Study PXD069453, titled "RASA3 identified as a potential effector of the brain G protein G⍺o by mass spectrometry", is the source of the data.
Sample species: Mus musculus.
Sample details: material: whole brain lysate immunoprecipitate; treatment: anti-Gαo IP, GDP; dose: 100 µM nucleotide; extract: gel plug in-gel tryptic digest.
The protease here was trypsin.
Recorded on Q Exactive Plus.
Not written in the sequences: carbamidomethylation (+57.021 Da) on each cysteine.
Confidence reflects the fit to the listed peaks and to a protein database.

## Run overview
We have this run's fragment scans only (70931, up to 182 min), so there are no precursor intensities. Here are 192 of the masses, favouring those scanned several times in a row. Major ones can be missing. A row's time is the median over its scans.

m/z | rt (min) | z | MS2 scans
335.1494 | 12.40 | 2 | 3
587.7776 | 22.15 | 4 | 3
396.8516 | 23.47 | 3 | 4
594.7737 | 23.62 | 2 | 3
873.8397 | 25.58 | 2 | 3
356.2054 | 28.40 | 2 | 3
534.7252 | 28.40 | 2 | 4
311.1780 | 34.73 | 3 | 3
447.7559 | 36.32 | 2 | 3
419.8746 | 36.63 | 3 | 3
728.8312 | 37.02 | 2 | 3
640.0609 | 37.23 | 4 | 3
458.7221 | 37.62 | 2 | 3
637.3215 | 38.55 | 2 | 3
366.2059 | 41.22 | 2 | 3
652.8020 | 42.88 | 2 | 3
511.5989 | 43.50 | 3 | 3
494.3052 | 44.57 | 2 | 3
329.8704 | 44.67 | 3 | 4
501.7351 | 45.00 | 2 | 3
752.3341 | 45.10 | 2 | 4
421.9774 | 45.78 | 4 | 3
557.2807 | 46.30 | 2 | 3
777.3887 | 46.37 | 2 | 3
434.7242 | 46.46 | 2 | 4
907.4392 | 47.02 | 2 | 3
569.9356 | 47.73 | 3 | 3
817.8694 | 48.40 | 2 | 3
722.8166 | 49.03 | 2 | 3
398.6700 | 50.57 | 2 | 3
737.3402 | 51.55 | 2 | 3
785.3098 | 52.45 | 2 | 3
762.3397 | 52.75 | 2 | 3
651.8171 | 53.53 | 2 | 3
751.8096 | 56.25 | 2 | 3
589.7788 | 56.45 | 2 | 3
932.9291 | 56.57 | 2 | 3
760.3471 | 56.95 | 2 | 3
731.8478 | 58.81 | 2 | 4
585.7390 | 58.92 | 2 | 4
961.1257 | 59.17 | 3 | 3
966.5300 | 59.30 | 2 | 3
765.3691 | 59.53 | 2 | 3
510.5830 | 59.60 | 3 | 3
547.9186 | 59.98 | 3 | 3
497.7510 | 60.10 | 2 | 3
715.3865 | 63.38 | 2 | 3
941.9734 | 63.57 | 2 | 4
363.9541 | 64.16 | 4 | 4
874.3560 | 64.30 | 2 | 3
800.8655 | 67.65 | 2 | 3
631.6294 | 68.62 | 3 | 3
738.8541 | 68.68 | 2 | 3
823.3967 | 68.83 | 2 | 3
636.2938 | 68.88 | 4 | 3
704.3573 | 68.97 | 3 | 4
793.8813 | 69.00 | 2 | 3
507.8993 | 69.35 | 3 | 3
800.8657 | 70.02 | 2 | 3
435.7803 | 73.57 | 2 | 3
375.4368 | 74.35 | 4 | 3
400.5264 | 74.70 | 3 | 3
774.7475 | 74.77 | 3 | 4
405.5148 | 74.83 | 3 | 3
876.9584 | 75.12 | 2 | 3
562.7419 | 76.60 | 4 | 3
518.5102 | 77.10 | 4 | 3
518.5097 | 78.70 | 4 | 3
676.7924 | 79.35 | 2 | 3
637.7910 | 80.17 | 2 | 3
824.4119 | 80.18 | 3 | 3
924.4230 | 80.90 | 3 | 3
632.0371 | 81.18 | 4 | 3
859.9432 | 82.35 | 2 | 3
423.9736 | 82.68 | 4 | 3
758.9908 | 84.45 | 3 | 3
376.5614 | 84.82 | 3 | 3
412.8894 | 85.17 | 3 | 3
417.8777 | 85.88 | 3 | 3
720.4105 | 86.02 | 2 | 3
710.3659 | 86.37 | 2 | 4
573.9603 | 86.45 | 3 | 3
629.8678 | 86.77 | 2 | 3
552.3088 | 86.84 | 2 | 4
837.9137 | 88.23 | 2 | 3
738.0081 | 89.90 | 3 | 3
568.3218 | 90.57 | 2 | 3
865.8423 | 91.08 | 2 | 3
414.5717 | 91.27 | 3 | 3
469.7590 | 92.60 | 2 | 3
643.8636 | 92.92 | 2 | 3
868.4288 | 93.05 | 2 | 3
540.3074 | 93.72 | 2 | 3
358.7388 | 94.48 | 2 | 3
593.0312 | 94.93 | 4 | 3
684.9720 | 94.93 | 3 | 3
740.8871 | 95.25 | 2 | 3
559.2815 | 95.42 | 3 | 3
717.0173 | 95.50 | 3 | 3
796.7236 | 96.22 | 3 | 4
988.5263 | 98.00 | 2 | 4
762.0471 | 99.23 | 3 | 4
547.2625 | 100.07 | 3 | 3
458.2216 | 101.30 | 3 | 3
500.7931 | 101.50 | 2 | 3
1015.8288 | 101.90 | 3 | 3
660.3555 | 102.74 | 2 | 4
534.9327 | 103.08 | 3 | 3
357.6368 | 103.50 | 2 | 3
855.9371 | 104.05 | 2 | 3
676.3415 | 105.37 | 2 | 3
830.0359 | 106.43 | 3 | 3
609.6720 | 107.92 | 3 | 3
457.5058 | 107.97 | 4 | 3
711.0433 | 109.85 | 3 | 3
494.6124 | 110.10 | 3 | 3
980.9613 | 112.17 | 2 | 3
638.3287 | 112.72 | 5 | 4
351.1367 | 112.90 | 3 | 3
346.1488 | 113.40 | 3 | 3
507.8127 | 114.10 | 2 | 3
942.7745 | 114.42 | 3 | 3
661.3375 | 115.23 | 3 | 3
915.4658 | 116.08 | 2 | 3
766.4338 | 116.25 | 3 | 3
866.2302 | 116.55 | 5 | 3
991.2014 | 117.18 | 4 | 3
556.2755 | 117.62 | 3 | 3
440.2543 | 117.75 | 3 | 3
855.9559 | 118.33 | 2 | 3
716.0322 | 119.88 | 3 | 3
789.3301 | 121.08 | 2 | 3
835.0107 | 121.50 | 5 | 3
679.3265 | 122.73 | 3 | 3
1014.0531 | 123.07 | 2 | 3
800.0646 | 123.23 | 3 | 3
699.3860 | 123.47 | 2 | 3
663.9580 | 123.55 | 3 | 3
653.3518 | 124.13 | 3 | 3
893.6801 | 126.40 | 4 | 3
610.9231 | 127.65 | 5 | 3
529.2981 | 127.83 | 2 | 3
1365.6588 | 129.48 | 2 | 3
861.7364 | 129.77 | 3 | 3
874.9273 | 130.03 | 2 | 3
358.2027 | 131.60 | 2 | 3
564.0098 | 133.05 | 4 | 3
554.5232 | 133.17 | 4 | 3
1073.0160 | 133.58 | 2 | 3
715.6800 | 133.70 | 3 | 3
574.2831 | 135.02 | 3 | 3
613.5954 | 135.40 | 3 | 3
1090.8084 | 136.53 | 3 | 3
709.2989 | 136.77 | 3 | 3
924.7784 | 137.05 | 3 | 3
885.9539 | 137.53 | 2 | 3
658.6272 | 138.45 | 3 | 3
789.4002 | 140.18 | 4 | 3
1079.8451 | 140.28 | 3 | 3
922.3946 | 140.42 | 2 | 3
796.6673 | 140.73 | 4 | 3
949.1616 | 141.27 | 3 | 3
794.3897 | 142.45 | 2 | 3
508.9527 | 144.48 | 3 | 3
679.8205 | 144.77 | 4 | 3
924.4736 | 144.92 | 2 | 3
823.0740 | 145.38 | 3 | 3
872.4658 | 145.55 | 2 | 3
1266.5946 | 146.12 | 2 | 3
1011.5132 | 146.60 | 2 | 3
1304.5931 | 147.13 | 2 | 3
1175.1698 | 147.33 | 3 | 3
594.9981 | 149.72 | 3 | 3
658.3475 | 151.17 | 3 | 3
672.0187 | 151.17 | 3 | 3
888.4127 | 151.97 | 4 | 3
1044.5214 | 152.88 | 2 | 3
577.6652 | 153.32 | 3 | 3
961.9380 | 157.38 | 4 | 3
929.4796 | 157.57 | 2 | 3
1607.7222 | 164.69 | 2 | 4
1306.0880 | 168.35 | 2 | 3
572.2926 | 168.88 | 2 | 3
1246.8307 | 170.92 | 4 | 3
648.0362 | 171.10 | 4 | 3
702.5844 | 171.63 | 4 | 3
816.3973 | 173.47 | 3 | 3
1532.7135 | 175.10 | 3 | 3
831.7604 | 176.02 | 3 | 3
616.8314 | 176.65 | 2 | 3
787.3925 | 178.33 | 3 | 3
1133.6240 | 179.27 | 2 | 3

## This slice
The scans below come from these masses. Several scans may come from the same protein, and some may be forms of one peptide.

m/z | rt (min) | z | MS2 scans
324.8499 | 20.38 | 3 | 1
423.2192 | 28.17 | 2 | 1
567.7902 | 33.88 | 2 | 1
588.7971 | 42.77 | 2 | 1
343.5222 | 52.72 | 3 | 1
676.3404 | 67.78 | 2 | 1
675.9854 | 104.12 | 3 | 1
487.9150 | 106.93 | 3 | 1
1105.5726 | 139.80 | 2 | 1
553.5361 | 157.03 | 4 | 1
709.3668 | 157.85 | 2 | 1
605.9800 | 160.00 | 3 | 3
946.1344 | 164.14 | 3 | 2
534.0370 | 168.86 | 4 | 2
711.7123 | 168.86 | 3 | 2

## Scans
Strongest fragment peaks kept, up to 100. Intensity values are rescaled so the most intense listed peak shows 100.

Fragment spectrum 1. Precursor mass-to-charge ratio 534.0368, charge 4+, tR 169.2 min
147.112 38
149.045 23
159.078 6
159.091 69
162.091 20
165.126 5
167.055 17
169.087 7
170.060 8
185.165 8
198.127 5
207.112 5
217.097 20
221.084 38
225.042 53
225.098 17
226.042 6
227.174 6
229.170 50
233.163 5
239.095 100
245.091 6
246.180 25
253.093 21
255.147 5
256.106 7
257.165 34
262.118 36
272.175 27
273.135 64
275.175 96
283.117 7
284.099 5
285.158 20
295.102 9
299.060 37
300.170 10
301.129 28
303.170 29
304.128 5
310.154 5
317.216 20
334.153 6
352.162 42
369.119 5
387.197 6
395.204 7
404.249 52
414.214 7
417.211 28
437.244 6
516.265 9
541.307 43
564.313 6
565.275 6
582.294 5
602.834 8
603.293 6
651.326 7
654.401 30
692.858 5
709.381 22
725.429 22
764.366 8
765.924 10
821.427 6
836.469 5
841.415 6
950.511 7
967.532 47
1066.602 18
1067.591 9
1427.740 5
Best candidate: (ac)-LFNWIVDHVNQALHSAVK [strong]
Peak identities: 275.175 -> a2 | 159.091 -> W immonium | 273.135 -> int. NW-28 | 404.249 -> y4 | 967.532 -> y9 | 541.307 -> y5 | 352.162 -> int. VDH | 147.112 -> y1 | 262.118 -> int. FN | 654.401 -> y6 | 303.170 -> b2 | 301.129 -> int. NW | 417.211 -> b3 | 272.175 -> int. WI-28 | 246.180 -> y2 | 725.429 -> y7 | 709.381 -> y13(2+) | 253.093 -> int. DH | 285.158 -> b2-18 | 317.216 -> y3 | 1066.602 -> y10 | 225.098 -> int. HS | 300.170 -> int. WI | 765.924 -> y14(2+) | 414.214 -> int. NWI | 651.326 -> y12-17(2+) | 950.511 -> y9-17 | 395.204 -> int. HSAV | 603.293 -> b4 | 836.469 -> y8-17

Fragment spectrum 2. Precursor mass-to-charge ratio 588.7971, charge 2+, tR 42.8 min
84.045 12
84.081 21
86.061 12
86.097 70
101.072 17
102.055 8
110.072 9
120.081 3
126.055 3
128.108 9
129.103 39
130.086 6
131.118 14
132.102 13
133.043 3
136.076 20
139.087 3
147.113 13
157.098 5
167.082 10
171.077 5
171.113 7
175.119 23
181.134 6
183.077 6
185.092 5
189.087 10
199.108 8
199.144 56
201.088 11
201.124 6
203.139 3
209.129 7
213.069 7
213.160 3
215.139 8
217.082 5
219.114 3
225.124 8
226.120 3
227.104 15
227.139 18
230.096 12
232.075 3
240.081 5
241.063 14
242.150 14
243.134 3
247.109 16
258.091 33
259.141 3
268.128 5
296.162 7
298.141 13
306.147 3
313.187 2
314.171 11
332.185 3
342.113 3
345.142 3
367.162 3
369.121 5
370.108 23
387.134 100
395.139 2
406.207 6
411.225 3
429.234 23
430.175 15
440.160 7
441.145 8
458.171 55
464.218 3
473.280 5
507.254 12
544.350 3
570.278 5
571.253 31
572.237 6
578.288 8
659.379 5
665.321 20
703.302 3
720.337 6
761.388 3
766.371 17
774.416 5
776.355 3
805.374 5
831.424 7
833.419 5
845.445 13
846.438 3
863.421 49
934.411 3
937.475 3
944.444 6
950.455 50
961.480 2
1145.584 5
Best candidate: (ac)-AISPTSATSSGR [moderate]
Peak identities: 86.097 -> L/I immonium | 199.144 -> a2 | 950.455 -> y10 | 863.421 -> y9 | 175.119 -> y1 | 665.321 -> y7 | 227.139 -> b2 | 766.371 -> y8 | 86.061 -> a1 | 507.254 -> y5 | 314.171 -> b3 | 578.288 -> y6 | 296.162 -> b3-18 | 209.129 -> b2-18 | 406.207 -> y4 | 411.225 -> b4

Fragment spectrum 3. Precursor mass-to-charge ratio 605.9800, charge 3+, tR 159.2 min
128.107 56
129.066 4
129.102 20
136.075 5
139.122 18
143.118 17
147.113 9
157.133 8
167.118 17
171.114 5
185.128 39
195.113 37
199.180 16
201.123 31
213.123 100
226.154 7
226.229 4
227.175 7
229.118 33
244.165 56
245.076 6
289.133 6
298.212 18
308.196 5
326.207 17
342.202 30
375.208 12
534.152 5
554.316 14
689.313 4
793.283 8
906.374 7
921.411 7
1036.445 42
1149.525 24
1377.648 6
Best candidate: (ac)-LGILDLLDEECKMPK [strong]
Peak identities: 213.123 -> b2 | 244.165 -> y2 | 128.107 -> a1 | 1036.445 -> y8 | 185.128 -> a2 | 195.113 -> b2-18 | 229.118 -> int. LD | 201.123 -> int. LD-28 | 342.202 -> int. ILD | 1149.525 -> y9 | 129.102 -> y1-18 | 298.212 -> a3 | 143.118 -> int. GI-28 | 326.207 -> b3 | 199.180 -> int. IL-28 | 554.316 -> b5 | 375.208 -> y3 | 147.113 -> y1 | 921.411 -> y7 | 226.154 -> y2-18 | 227.175 -> int. IL | 1377.648 -> y11 | 289.133 -> int. CK | 245.076 -> int. DE | 171.114 -> int. GI | 534.152 -> int. DEEC | 308.196 -> b3-18 | 689.313 -> y11(2+)

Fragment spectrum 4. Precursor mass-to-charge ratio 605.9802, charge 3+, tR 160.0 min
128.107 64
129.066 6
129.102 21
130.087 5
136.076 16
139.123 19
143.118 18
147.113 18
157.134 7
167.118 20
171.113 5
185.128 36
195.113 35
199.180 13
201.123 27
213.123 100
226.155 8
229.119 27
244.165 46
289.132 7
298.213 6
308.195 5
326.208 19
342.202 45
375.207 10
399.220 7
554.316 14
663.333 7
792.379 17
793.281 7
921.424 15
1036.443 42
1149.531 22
Same precursor as scan 3. Recurring here: that scan's b3, b5, y1, y2, y3, y7, y8 and y9.
Best candidate: (ac)-LGILDLLDEECKMPK [strong]
Peak identities: 213.123 -> b2 | 128.107 -> a1 | 244.165 -> y2 | 342.202 -> int. ILD | 1036.443 -> y8 | 185.128 -> a2 | 195.113 -> b2-18 | 229.119 -> int. LD | 201.123 -> int. LD-28 | 1149.531 -> y9 | 129.102 -> y1-18 | 326.208 -> b3 | 147.113 -> y1 | 143.118 -> int. GI-28 | 792.379 -> y6 | 921.424 -> y7 | 554.316 -> b5 | 375.207 -> y3 | 226.155 -> y2-18 | 663.333 -> y5 | 289.132 -> int. CK | 298.213 -> a3 | 171.113 -> int. GI | 130.087 -> y1-17 | 308.195 -> b3-18

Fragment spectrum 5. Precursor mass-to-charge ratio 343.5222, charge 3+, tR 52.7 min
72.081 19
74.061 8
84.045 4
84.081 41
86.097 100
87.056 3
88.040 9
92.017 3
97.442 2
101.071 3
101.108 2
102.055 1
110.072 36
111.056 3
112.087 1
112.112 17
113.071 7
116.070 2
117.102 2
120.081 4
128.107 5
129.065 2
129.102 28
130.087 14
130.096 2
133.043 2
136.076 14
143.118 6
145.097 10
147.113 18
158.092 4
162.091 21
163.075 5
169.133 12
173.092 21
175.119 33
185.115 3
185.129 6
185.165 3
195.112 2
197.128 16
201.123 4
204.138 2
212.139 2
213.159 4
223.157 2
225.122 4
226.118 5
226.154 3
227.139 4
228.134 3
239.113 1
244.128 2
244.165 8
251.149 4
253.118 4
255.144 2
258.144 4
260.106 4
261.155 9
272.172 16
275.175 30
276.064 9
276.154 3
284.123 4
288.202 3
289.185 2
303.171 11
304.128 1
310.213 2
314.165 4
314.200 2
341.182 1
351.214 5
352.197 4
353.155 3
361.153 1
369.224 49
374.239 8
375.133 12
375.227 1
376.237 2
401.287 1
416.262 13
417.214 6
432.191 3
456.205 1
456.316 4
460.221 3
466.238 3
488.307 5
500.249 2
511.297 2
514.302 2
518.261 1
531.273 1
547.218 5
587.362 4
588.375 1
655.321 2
Best candidate: (+26)-LYNTHLNK [moderate]
Peak identities: 86.097 -> L/I immonium | 84.081 -> K-17 immonium | 110.072 -> H immonium | 275.175 -> a2 | 129.102 -> y1-18 | 147.113 -> y1 | 112.112 -> a1 | 130.087 -> y1-17 | 136.076 -> Y immonium | 303.171 -> b2 | 261.155 -> y2 | 74.061 -> y1(2+) | 374.239 -> y3 | 417.214 -> b3 | 352.197 -> int. THL | 466.238 -> int. NTHL | 87.056 -> N immonium | 353.155 -> int. NTH | 500.249 -> b4-18 | 101.108 -> K immonium | 244.128 -> y2-17 | 511.297 -> y4 | 655.321 -> b5 | 518.261 -> b4

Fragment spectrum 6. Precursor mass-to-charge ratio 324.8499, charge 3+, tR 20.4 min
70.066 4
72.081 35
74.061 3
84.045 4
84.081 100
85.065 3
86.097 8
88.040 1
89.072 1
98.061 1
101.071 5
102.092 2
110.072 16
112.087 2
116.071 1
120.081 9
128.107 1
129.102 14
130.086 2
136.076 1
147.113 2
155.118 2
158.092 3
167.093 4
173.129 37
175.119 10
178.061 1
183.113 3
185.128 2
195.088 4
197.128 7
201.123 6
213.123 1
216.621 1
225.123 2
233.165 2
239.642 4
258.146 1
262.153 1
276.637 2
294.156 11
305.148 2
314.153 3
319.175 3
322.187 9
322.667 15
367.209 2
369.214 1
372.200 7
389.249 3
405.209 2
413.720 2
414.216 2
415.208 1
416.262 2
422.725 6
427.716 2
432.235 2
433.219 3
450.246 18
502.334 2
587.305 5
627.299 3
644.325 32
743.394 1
Best candidate: KTVGHQFR [very strong]
Peak identities: 84.081 -> K-17 immonium | 173.129 -> int. TV-28 | 72.081 -> V immonium | 644.325 -> y5 | 450.246 -> y3 | 110.072 -> H immonium | 322.667 -> y5(2+) | 294.156 -> y4(2+) | 175.119 -> y1 | 120.081 -> F immonium | 322.187 -> y2 | 372.200 -> y6(2+) | 422.725 -> y7(2+) | 201.123 -> int. TV | 587.305 -> y4 | 101.071 -> Q immonium | 195.088 -> int. GH | 84.045 -> Q-17 immonium | 167.093 -> int. GH-28 | 433.219 -> y3-17 | 183.113 -> int. TV-18 | 314.153 -> y5-17(2+) | 627.299 -> y5-17 | 74.061 -> T immonium | 158.092 -> y1-17 | 319.175 -> precursor-17(3+) | 413.720 -> y7-18(2+) | 112.087 -> R-17 immonium | 414.216 -> y7-17(2+) | 432.235 -> y3-18 | 262.153 -> b5(2+) | 743.394 -> y6 | 369.214 -> b4-17 | 258.146 -> int. TVG | 213.123 -> b2-17

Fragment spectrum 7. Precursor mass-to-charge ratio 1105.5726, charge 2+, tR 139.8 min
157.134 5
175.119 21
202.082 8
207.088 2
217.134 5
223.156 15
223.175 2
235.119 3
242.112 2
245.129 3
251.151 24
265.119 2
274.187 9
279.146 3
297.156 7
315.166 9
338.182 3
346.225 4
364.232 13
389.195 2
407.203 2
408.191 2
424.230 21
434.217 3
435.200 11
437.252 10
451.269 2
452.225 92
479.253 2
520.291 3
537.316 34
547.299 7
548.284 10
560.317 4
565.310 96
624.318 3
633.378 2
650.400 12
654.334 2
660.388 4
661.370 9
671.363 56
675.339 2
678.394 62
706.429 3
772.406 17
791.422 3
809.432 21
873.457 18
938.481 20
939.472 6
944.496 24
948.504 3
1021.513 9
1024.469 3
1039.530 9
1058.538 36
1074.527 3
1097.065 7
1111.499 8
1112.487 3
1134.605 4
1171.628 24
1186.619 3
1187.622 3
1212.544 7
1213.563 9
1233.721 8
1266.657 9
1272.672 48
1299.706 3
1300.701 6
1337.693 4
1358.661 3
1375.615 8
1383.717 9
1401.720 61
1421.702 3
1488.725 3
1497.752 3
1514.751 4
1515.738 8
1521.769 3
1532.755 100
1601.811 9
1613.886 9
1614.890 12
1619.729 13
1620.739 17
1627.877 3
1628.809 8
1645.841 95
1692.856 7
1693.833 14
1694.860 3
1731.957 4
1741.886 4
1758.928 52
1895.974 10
Best candidate: NSLHLLMETLNATTPHYVR [very strong]
Peak identities: 1532.755 -> y13 | 565.310 -> b5 | 1645.841 -> y14 | 452.225 -> b4 | 678.394 -> b6 | 1401.720 -> y12 | 671.363 -> y5 | 1758.928 -> y15 | 1272.672 -> y11 | 1058.538 -> y9 | 537.316 -> a5 | 944.496 -> y8 | 251.151 -> int. LH | 1171.628 -> y10 | 175.119 -> y1 | 809.432 -> b7 | 424.230 -> a4 | 938.481 -> b8 | 873.457 -> y7 | 772.406 -> y6 | 223.156 -> int. LH-28 | 364.232 -> int. LHL | 650.400 -> a6 | 435.200 -> b4-17 | 437.252 -> y3 | 548.284 -> b5-17 | 1895.974 -> y16 | 661.370 -> b6-17 | 1383.717 -> y12-18 | 315.166 -> b3 | 274.187 -> y2 | 1021.513 -> b9-18 | 1039.530 -> b9 | 1266.657 -> b11 | 1628.809 -> y14-17 | 1515.738 -> y13-17 | 202.082 -> b2 | 547.299 -> b5-18 | 1097.065 -> precursor-17(2+) | 297.156 -> b3-18 | 660.388 -> b6-18 | 1337.693 -> b12 | 1741.886 -> y15-17 | 1134.605 -> b10-18 | 1514.751 -> y13-18 | 948.504 -> y16(2+) | 434.217 -> b4-18 | 338.182 -> int. SLH | 1521.769 -> b14-18 | 1421.702 -> b13-17 | 791.422 -> b7-18 | 235.119 -> int. PH | 451.269 -> int. SLHL | 654.334 -> y5-17

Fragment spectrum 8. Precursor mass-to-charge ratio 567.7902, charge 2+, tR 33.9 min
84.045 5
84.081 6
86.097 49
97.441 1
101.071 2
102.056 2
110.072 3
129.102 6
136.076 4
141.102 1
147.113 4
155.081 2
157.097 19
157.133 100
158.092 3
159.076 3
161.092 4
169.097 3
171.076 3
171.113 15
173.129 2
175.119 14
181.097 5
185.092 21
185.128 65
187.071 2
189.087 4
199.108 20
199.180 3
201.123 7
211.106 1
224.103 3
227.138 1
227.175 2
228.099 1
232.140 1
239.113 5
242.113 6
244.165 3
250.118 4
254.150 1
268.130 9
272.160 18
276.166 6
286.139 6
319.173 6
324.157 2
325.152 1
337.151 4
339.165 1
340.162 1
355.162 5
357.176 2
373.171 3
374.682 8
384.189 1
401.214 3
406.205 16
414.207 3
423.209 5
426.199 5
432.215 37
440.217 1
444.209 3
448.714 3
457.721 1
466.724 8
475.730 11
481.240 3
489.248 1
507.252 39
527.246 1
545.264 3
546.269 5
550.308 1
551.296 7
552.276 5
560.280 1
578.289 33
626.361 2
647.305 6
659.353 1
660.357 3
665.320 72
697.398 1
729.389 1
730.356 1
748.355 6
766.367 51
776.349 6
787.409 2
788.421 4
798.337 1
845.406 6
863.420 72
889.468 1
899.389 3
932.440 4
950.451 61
Best candidate: AISPTSATSSGR [very strong]
Peak identities: 157.133 -> a2 | 665.320 -> y7 | 863.420 -> y9 | 185.128 -> b2 | 950.451 -> y10 | 766.367 -> y8 | 86.097 -> L/I immonium | 507.252 -> y5 | 432.215 -> y9(2+) | 578.289 -> y6 | 185.092 -> int. SP | 199.108 -> int. PT | 157.097 -> int. SP-28 | 272.160 -> b3 | 406.205 -> y4 | 171.113 -> int. PT-28 | 175.119 -> y1 | 475.730 -> y10(2+) | 268.130 -> int. SPT-18 | 466.724 -> y10-18(2+) | 374.682 -> y8-18(2+) | 201.123 -> int. IS | 748.355 -> y8-18 | 647.305 -> y7-18 | 286.139 -> int. SPT | 845.406 -> y9-18 | 319.173 -> y3 | 181.097 -> int. PT-18 | 423.209 -> y9-18(2+) | 189.087 -> int. TS | 932.440 -> y10-18 | 161.092 -> int. TS-28 | 171.076 -> int. TS-18 | 244.165 -> a3 | 373.171 -> int. SPTS | 159.076 -> int. SA | 158.092 -> y1-17 | 173.129 -> int. IS-28 | 324.157 -> y7-18(2+) | 357.176 -> int. PTSA | 254.150 -> b3-18 | 232.140 -> y2 | 560.280 -> y6-18

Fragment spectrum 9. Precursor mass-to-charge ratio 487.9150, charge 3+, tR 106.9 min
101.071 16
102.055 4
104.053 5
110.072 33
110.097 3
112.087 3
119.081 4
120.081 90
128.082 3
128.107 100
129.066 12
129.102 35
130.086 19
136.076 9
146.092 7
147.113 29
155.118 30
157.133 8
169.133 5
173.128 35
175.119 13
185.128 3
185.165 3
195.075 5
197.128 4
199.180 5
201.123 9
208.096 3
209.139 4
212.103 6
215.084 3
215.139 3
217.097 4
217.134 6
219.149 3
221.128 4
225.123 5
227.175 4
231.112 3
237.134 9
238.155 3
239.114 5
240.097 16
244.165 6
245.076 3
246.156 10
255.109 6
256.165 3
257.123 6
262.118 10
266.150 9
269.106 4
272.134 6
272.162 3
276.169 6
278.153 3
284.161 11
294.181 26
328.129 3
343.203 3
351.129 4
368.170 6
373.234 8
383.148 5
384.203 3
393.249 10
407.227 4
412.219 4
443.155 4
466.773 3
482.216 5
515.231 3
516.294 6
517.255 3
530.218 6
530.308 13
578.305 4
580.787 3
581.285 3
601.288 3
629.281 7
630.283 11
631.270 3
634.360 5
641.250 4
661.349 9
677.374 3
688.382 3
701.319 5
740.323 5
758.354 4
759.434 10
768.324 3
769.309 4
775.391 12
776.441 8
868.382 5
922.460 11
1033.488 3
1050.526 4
Best candidate: (ac)-LQQQFNMHVFK [strong]
Peak identities: 128.107 -> a1 | 120.081 -> F immonium | 129.102 -> y1-18 | 110.072 -> H immonium | 147.113 -> y1 | 294.181 -> y2 | 130.086 -> y1-17 | 101.071 -> Q immonium | 530.308 -> y4 | 775.391 -> y6 | 922.460 -> y7 | 284.161 -> b2 | 262.118 -> int. FN | 393.249 -> y3 | 661.349 -> y5 | 237.134 -> int. HV | 266.150 -> b2-18 | 257.123 -> int. QQ | 276.169 -> y2-18 | 530.218 -> int. FNMH | 482.216 -> int. NMHV | 383.148 -> int. NMH | 104.053 -> M immonium | 412.219 -> b3 | 209.139 -> int. HV-28 | 1050.526 -> y8 | 269.106 -> int. MH | 197.128 -> y3(2+) | 256.165 -> a2 | 384.203 -> int. HVF | 517.255 -> y8-17(2+) | 1033.488 -> y8-17

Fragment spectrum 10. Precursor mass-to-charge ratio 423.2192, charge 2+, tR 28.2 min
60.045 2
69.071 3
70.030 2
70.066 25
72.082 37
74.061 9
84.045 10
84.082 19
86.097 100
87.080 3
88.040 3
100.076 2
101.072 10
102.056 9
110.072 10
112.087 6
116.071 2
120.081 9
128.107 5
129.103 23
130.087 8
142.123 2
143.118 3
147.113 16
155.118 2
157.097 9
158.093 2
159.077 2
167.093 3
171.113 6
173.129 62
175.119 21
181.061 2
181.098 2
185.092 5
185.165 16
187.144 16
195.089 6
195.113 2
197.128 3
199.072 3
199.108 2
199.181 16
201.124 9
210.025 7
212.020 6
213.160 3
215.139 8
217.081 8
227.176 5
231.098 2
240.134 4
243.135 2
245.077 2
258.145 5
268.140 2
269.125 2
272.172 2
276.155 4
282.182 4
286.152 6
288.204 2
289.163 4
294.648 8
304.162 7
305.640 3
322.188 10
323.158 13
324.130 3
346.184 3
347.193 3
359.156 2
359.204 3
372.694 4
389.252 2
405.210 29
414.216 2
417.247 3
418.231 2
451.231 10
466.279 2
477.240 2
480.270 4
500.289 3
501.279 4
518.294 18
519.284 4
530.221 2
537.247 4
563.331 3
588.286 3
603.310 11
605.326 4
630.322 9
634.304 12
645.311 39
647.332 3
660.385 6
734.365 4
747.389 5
Best candidate: TVGHQ(deam)FR [very strong]
Peak identities: 173.129 -> a2 | 645.311 -> y5 | 72.082 -> V immonium | 175.119 -> y1 | 323.158 -> y5(2+) | 110.072 -> H immonium | 322.188 -> y2 | 451.231 -> y3 | 74.061 -> a1 | 201.124 -> b2 | 120.081 -> F immonium | 294.648 -> y4(2+) | 112.087 -> R-17 immonium | 258.145 -> b3 | 240.134 -> b3-18 | 372.694 -> y6(2+) | 324.130 -> int. GHQ(deam) | 588.286 -> y4 | 414.216 -> precursor-18(2+) | 158.093 -> y1-17

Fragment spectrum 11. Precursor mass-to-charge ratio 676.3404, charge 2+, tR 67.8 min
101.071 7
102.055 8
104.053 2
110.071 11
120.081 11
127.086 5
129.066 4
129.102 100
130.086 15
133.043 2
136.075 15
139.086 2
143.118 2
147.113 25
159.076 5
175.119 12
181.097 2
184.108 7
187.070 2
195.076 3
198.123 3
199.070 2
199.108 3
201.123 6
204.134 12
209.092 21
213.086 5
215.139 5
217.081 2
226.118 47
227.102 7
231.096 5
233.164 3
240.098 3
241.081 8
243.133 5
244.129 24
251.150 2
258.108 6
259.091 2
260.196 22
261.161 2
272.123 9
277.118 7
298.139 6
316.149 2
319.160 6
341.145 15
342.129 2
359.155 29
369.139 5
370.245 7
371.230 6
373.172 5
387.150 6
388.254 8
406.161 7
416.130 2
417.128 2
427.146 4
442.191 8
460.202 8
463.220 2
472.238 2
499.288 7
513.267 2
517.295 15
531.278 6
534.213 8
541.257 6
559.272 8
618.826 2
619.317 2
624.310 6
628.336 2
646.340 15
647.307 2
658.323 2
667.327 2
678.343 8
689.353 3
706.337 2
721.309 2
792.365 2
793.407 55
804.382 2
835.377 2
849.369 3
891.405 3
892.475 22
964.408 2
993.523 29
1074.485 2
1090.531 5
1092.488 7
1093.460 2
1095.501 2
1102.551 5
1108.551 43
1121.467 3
Best candidate: N(deam)KDTVFEEQIK [very strong]
Peak identities: 129.102 -> y1-18 | 793.407 -> y6 | 226.118 -> b2-18 | 1108.551 -> y9 | 993.523 -> y8 | 359.155 -> b3 | 147.113 -> y1 | 244.129 -> b2 | 260.196 -> y2 | 892.475 -> y7 | 130.086 -> y1-17 | 646.340 -> y5 | 341.145 -> b3-18 | 517.295 -> y4 | 120.081 -> F immonium | 102.055 -> E immonium | 388.254 -> y3 | 442.191 -> b4-18 | 678.343 -> a6 | 460.202 -> b4 | 241.081 -> int. EE-18 | 559.272 -> b5 | 1092.488 -> b9 | 370.245 -> y3-18 | 499.288 -> y4-18 | 101.071 -> Q immonium | 277.118 -> int. FE | 227.102 -> b2-17 | 406.161 -> int. FEE | 258.108 -> int. EQ | 387.150 -> int. EEQ | 298.139 -> int. DTV-18 | 371.230 -> y3-17 | 541.257 -> b5-18 | 201.123 -> int. TV | 531.278 -> a5 | 369.139 -> int. EEQ-18 | 1090.531 -> y9-18 | 231.096 -> int. EE-28 | 240.098 -> int. EQ-18 | 342.129 -> b3-17 | 618.826 -> y10(2+) | 217.081 -> int. DT | 706.337 -> b6 | 316.149 -> int. DTV | 463.220 -> int. DTVF | 259.091 -> int. EE | 199.070 -> int. DT-18 | 835.377 -> b7

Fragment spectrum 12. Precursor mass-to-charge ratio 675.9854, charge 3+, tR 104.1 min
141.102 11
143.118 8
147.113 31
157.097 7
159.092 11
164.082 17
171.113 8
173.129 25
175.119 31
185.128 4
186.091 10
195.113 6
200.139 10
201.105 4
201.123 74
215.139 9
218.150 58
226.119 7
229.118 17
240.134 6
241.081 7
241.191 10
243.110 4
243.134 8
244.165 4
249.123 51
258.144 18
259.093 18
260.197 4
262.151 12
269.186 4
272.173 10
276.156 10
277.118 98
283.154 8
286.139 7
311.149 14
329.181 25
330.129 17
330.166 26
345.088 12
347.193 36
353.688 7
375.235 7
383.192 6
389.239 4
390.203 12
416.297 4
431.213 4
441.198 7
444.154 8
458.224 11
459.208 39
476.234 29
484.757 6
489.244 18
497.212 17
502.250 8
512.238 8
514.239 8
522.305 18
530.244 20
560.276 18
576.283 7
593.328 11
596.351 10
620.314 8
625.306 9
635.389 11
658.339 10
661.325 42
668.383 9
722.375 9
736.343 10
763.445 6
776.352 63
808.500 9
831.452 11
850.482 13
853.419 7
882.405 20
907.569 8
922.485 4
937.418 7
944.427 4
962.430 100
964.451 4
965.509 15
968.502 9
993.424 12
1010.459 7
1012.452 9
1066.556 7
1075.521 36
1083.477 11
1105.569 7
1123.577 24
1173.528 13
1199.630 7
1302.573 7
Best candidate: (+26)-HFADKVEYQCEGFLEK [very weak]
Peak identities: 147.113 -> y1 | 882.405 -> y7 | 258.144 -> y2-18 | 497.212 -> b4 | 164.082 -> b1 | 311.149 -> b2 | 1173.528 -> y9 | 993.424 -> y8-17 | 593.328 -> y5 | 276.156 -> y2 | 625.306 -> b5 | 722.375 -> y6 | 283.154 -> a2 | 1010.459 -> y8 | 1302.573 -> y10 | 353.688 -> b6-18(2+) | 853.419 -> b7 | 389.239 -> y3

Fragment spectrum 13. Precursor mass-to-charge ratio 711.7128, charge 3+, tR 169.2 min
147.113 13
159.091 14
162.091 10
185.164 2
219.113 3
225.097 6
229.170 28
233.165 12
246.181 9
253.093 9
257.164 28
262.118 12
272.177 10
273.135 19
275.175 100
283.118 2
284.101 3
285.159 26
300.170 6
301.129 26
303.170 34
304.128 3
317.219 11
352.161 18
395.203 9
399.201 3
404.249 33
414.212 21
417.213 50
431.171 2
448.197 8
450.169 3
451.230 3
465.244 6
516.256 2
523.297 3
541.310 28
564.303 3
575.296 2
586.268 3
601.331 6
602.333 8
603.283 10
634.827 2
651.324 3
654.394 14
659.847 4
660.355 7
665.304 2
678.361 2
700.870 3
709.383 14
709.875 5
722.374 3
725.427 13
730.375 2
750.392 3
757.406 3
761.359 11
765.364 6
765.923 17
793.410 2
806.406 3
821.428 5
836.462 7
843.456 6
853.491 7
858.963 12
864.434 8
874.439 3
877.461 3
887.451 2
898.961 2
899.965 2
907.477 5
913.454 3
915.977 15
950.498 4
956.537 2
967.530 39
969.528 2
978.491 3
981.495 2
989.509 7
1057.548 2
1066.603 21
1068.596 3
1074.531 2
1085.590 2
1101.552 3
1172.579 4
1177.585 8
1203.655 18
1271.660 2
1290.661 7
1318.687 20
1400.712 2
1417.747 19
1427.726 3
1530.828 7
The same neutral mass as scan 1, in a different charge state and at about the same time. Shared peaks include that scan's y4, y5, y6, y7, y9, y10, y13(2+) and y14(2+).
Best candidate: (ac)-LFNWIVDHVNQALHSAVK [moderate]
Peak identities: 275.175 -> a2 | 417.213 -> b3 | 967.530 -> y9 | 303.170 -> b2 | 404.249 -> y4 | 541.310 -> y5 | 301.129 -> int. NW | 285.159 -> b2-18 | 414.212 -> int. NWI | 1066.603 -> y10 | 1318.687 -> y12 | 273.135 -> int. NW-28 | 1417.747 -> y13 | 1203.655 -> y11 | 352.161 -> int. VDH | 765.923 -> y14(2+) | 915.977 -> y16(2+) | 159.091 -> W immonium | 654.394 -> y6 | 709.383 -> y13(2+) | 147.113 -> y1 | 725.427 -> y7 | 262.118 -> int. FN | 858.963 -> y15(2+) | 317.219 -> y3 | 603.283 -> b4 | 272.177 -> int. WI-28 | 246.181 -> y2 | 253.093 -> int. DH | 395.203 -> int. HSAV | 602.333 -> y11(2+) | 448.197 -> int. FNW | 853.491 -> y8 | 989.509 -> y17(2+) | 1530.828 -> y14 | 836.462 -> y8-17 | 300.170 -> int. WI | 225.097 -> int. HS | 465.244 -> int. IVDH | 907.477 -> y16-17(2+) | 659.847 -> y12(2+) | 950.498 -> y9-17 | 451.230 -> int. VDHV | 523.297 -> y5-18 | 399.201 -> b3-18 | 651.324 -> y12-17(2+) | 700.870 -> y13-17(2+) | 586.268 -> b4-17 | 757.406 -> y14-17(2+) | 913.454 -> b7-17 | 575.296 -> b9-17(2+) | 1400.712 -> y13-17 | 899.965 -> b15-18(2+)

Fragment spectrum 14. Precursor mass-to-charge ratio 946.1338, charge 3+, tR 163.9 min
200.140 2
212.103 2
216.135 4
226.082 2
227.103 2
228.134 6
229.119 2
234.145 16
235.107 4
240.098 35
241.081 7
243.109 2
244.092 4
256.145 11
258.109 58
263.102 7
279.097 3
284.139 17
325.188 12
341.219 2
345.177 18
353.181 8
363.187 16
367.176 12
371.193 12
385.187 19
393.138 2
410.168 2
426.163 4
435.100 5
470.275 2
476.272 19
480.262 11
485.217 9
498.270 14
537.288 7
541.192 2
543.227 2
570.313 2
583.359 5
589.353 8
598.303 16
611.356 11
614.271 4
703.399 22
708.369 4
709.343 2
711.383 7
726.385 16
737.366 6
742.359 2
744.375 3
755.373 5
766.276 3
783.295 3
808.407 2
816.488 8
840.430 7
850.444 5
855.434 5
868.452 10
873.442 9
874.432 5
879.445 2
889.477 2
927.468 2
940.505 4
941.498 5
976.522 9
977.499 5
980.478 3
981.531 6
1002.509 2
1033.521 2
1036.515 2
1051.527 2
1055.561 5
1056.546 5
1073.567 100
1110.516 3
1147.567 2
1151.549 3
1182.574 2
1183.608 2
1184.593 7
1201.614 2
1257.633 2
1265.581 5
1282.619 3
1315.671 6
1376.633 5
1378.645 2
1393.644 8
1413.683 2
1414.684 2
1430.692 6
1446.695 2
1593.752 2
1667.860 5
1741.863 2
Best candidate: EQIPWTLIDFYDNQPCINLIESK [very strong]
Peak identities: 1073.567 -> y9 | 258.109 -> b2 | 240.098 -> b2-18 | 703.399 -> y6 | 476.272 -> y4 | 385.187 -> int. PWT | 345.177 -> y3-18 | 284.139 -> int. PW | 726.385 -> int. PWTLID | 598.303 -> int. PCINL | 234.145 -> y2 | 363.187 -> y3 | 498.270 -> int. IPWT | 371.193 -> b3 | 367.176 -> int. PWT-18 | 611.356 -> int. PWTLI | 256.145 -> int. PW-28 | 868.452 -> b7 | 976.522 -> y8 | 485.217 -> int. PCIN | 816.488 -> y7 | 353.181 -> b3-18 | 589.353 -> y5 | 711.383 -> int. PCINLI | 263.102 -> int. DF | 537.288 -> y9(2+) | 241.081 -> b2-17 | 1184.593 -> y10-17 | 1315.671 -> y11 | 737.366 -> b6-18 | 228.134 -> int. IN | 981.531 -> b8 | 1430.692 -> y12 | 1056.546 -> y9-17 | 755.373 -> b6 | 850.444 -> b7-18 | 1055.561 -> y9-18 | 235.107 -> int. DF-28 | 426.163 -> int. DFY | 216.135 -> y2-18 | 279.097 -> int. YD | 1414.684 -> y12-17 13C | 341.219 -> int. INL | 1593.752 -> y13 | 229.119 -> int. ID | 1201.614 -> y10 | 200.140 -> int. IN-28 | 541.192 -> int. DFYD | 243.109 -> int. NQ | 1413.683 -> y12-17 | 1183.608 -> y10-18 | 393.138 -> int. YDN

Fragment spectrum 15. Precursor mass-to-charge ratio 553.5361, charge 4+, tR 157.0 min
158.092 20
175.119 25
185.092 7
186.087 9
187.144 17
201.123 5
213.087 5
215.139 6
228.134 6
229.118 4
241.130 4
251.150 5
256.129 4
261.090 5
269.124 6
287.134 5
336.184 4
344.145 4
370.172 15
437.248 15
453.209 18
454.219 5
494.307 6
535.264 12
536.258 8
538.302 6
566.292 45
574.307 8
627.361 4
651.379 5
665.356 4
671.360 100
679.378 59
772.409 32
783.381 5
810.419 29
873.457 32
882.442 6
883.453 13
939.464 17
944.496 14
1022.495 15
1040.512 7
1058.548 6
Against scan 7, this peptide measures about 0.98 Da heavier. Recurring here: that scan's y1, y3, y5, y6, y7, y8 and y9. Shifted by that mass: scan 7's b4 to 453.209, b5 to 566.292, b6 to 679.378, b7 to 810.419, b8 to 939.464.
Best candidate: N(deam)SLHLLMETLNATTPHYVR [strong]
Peak identities: 671.360 -> y5 | 679.378 -> b6 | 566.292 -> b5 | 873.457 -> y7 | 772.409 -> y6 | 810.419 -> b7 | 175.119 -> y1 | 158.092 -> y1-17 | 453.209 -> b4 | 939.464 -> b8 | 187.144 -> int. TL-28 | 437.248 -> y3 | 1022.495 -> b9-18 | 944.496 -> y8 | 186.087 -> int. NA | 574.307 -> y4 | 1040.512 -> b9 | 1058.548 -> y9 | 215.139 -> int. TL | 269.124 -> int. NAT-18 | 538.302 -> a5 | 228.134 -> int. LN | 287.134 -> int. NAT | 251.150 -> int. LH | 651.379 -> a6 | 201.123 -> int. SL | 261.090 -> int. ME | 336.184 -> y5(2+)

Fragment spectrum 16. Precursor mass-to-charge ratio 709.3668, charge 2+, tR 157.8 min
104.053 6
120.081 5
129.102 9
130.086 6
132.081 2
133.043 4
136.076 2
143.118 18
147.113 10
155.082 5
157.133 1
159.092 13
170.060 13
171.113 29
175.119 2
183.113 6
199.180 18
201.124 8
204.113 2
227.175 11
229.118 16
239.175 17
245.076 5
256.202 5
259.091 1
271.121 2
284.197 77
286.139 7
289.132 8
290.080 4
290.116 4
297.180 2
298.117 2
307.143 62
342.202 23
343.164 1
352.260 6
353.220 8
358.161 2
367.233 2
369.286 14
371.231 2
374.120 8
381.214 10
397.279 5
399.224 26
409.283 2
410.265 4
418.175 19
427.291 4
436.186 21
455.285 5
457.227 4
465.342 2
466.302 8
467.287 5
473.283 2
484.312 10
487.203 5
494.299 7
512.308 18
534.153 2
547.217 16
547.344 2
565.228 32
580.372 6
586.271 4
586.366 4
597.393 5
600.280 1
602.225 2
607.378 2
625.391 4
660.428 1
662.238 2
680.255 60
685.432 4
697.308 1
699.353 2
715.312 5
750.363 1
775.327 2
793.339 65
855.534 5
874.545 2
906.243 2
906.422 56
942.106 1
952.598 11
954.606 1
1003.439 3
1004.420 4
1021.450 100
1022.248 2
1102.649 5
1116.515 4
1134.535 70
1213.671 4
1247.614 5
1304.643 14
Best candidate: LGILDLLDEECK [very strong]
Peak identities: 1021.450 -> y8 | 284.197 -> b3 | 1134.535 -> y9 | 793.339 -> y6 | 307.143 -> y2 | 680.255 -> y5 | 906.422 -> y7 | 565.228 -> y4 | 171.113 -> b2 | 399.224 -> int. GILD | 342.202 -> int. ILD | 436.186 -> y3 | 418.175 -> y3-18 | 199.180 -> int. IL-28 | 512.308 -> b5 | 143.118 -> a2 | 229.118 -> int. LD | 547.217 -> y4-18 | 1304.643 -> y11 | 369.286 -> a4 | 227.175 -> int. IL | 484.312 -> a5 | 147.113 -> y1 | 129.102 -> y1-18 | 374.120 -> int. DEE | 201.124 -> int. LD-28 | 289.132 -> y2-18 | 494.299 -> b5-18 | 130.086 -> y1-17 | 256.202 -> a3 | 1247.614 -> y10 | 487.203 -> int. LDEE | 597.393 -> a6 | 455.285 -> int. ILDL | 397.279 -> b4 | 245.076 -> int. DE | 625.391 -> b6 | 133.043 -> C(cam) immonium | 1116.515 -> y9-18 | 290.080 -> int. EC | 457.227 -> int. DLLD | 1004.420 -> y8-17 | 290.116 -> y2-17 | 1003.439 -> y8-18 | 358.161 -> int. LDE | 607.378 -> b6-18 | 662.238 -> y5-18 | 534.153 -> int. DEEC | 775.327 -> y6-18 | 259.091 -> int. EE

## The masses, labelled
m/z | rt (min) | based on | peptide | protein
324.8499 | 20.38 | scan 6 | KTVGHQFR | Myo5a
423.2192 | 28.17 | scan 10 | TVGHQ(deam)FR | Myo5a
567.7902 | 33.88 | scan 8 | AISPTSATSSGR | Myo5a
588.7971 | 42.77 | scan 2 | (ac)-AISPTSATSSGR (uncertain) | Myo5a, if the peptide is right
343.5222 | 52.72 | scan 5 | (+26)-LYNTHLNK (uncertain) | Myo5a, if the peptide is right
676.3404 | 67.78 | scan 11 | N(deam)KDTVFEEQIK | Myo5a
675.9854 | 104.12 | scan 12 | (+26)-HFADKVEYQCEGFLEK (only a guess) | Myo5a, if the peptide is right
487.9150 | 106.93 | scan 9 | (ac)-LQQQFNMHVFK | Myo5a
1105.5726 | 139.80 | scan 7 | NSLHLLMETLNATTPHYVR | Myo5a
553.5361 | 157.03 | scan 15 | N(deam)SLHLLMETLNATTPHYVR | Myo5a
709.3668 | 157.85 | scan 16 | LGILDLLDEECK | Myo5a (or a close relative)
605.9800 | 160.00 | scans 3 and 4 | (ac)-LGILDLLDEECKMPK | Myo5a
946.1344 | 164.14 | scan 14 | EQIPWTLIDFYDNQPCINLIESK | Myo5a
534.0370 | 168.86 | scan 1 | (ac)-LFNWIVDHVNQALHSAVK | Myo5a
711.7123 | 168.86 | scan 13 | (ac)-LFNWIVDHVNQALHSAVK (uncertain) | Myo5a, if the peptide is right

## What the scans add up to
- Scans 1, 3, 4, 6, 7, 8, 9, 10, 11, 14, 15 and 16: 10 peptides of Unconventional myosin-Va (Myo5a, Q99104). These scans cover residues 411-428, 461-471, 480-517, 568-578, 598-609 and 633-659 of its 1853 residues. 1 of the peptides could also come from a close relative. Scans 2, 5, 12 and 13 may belong here too.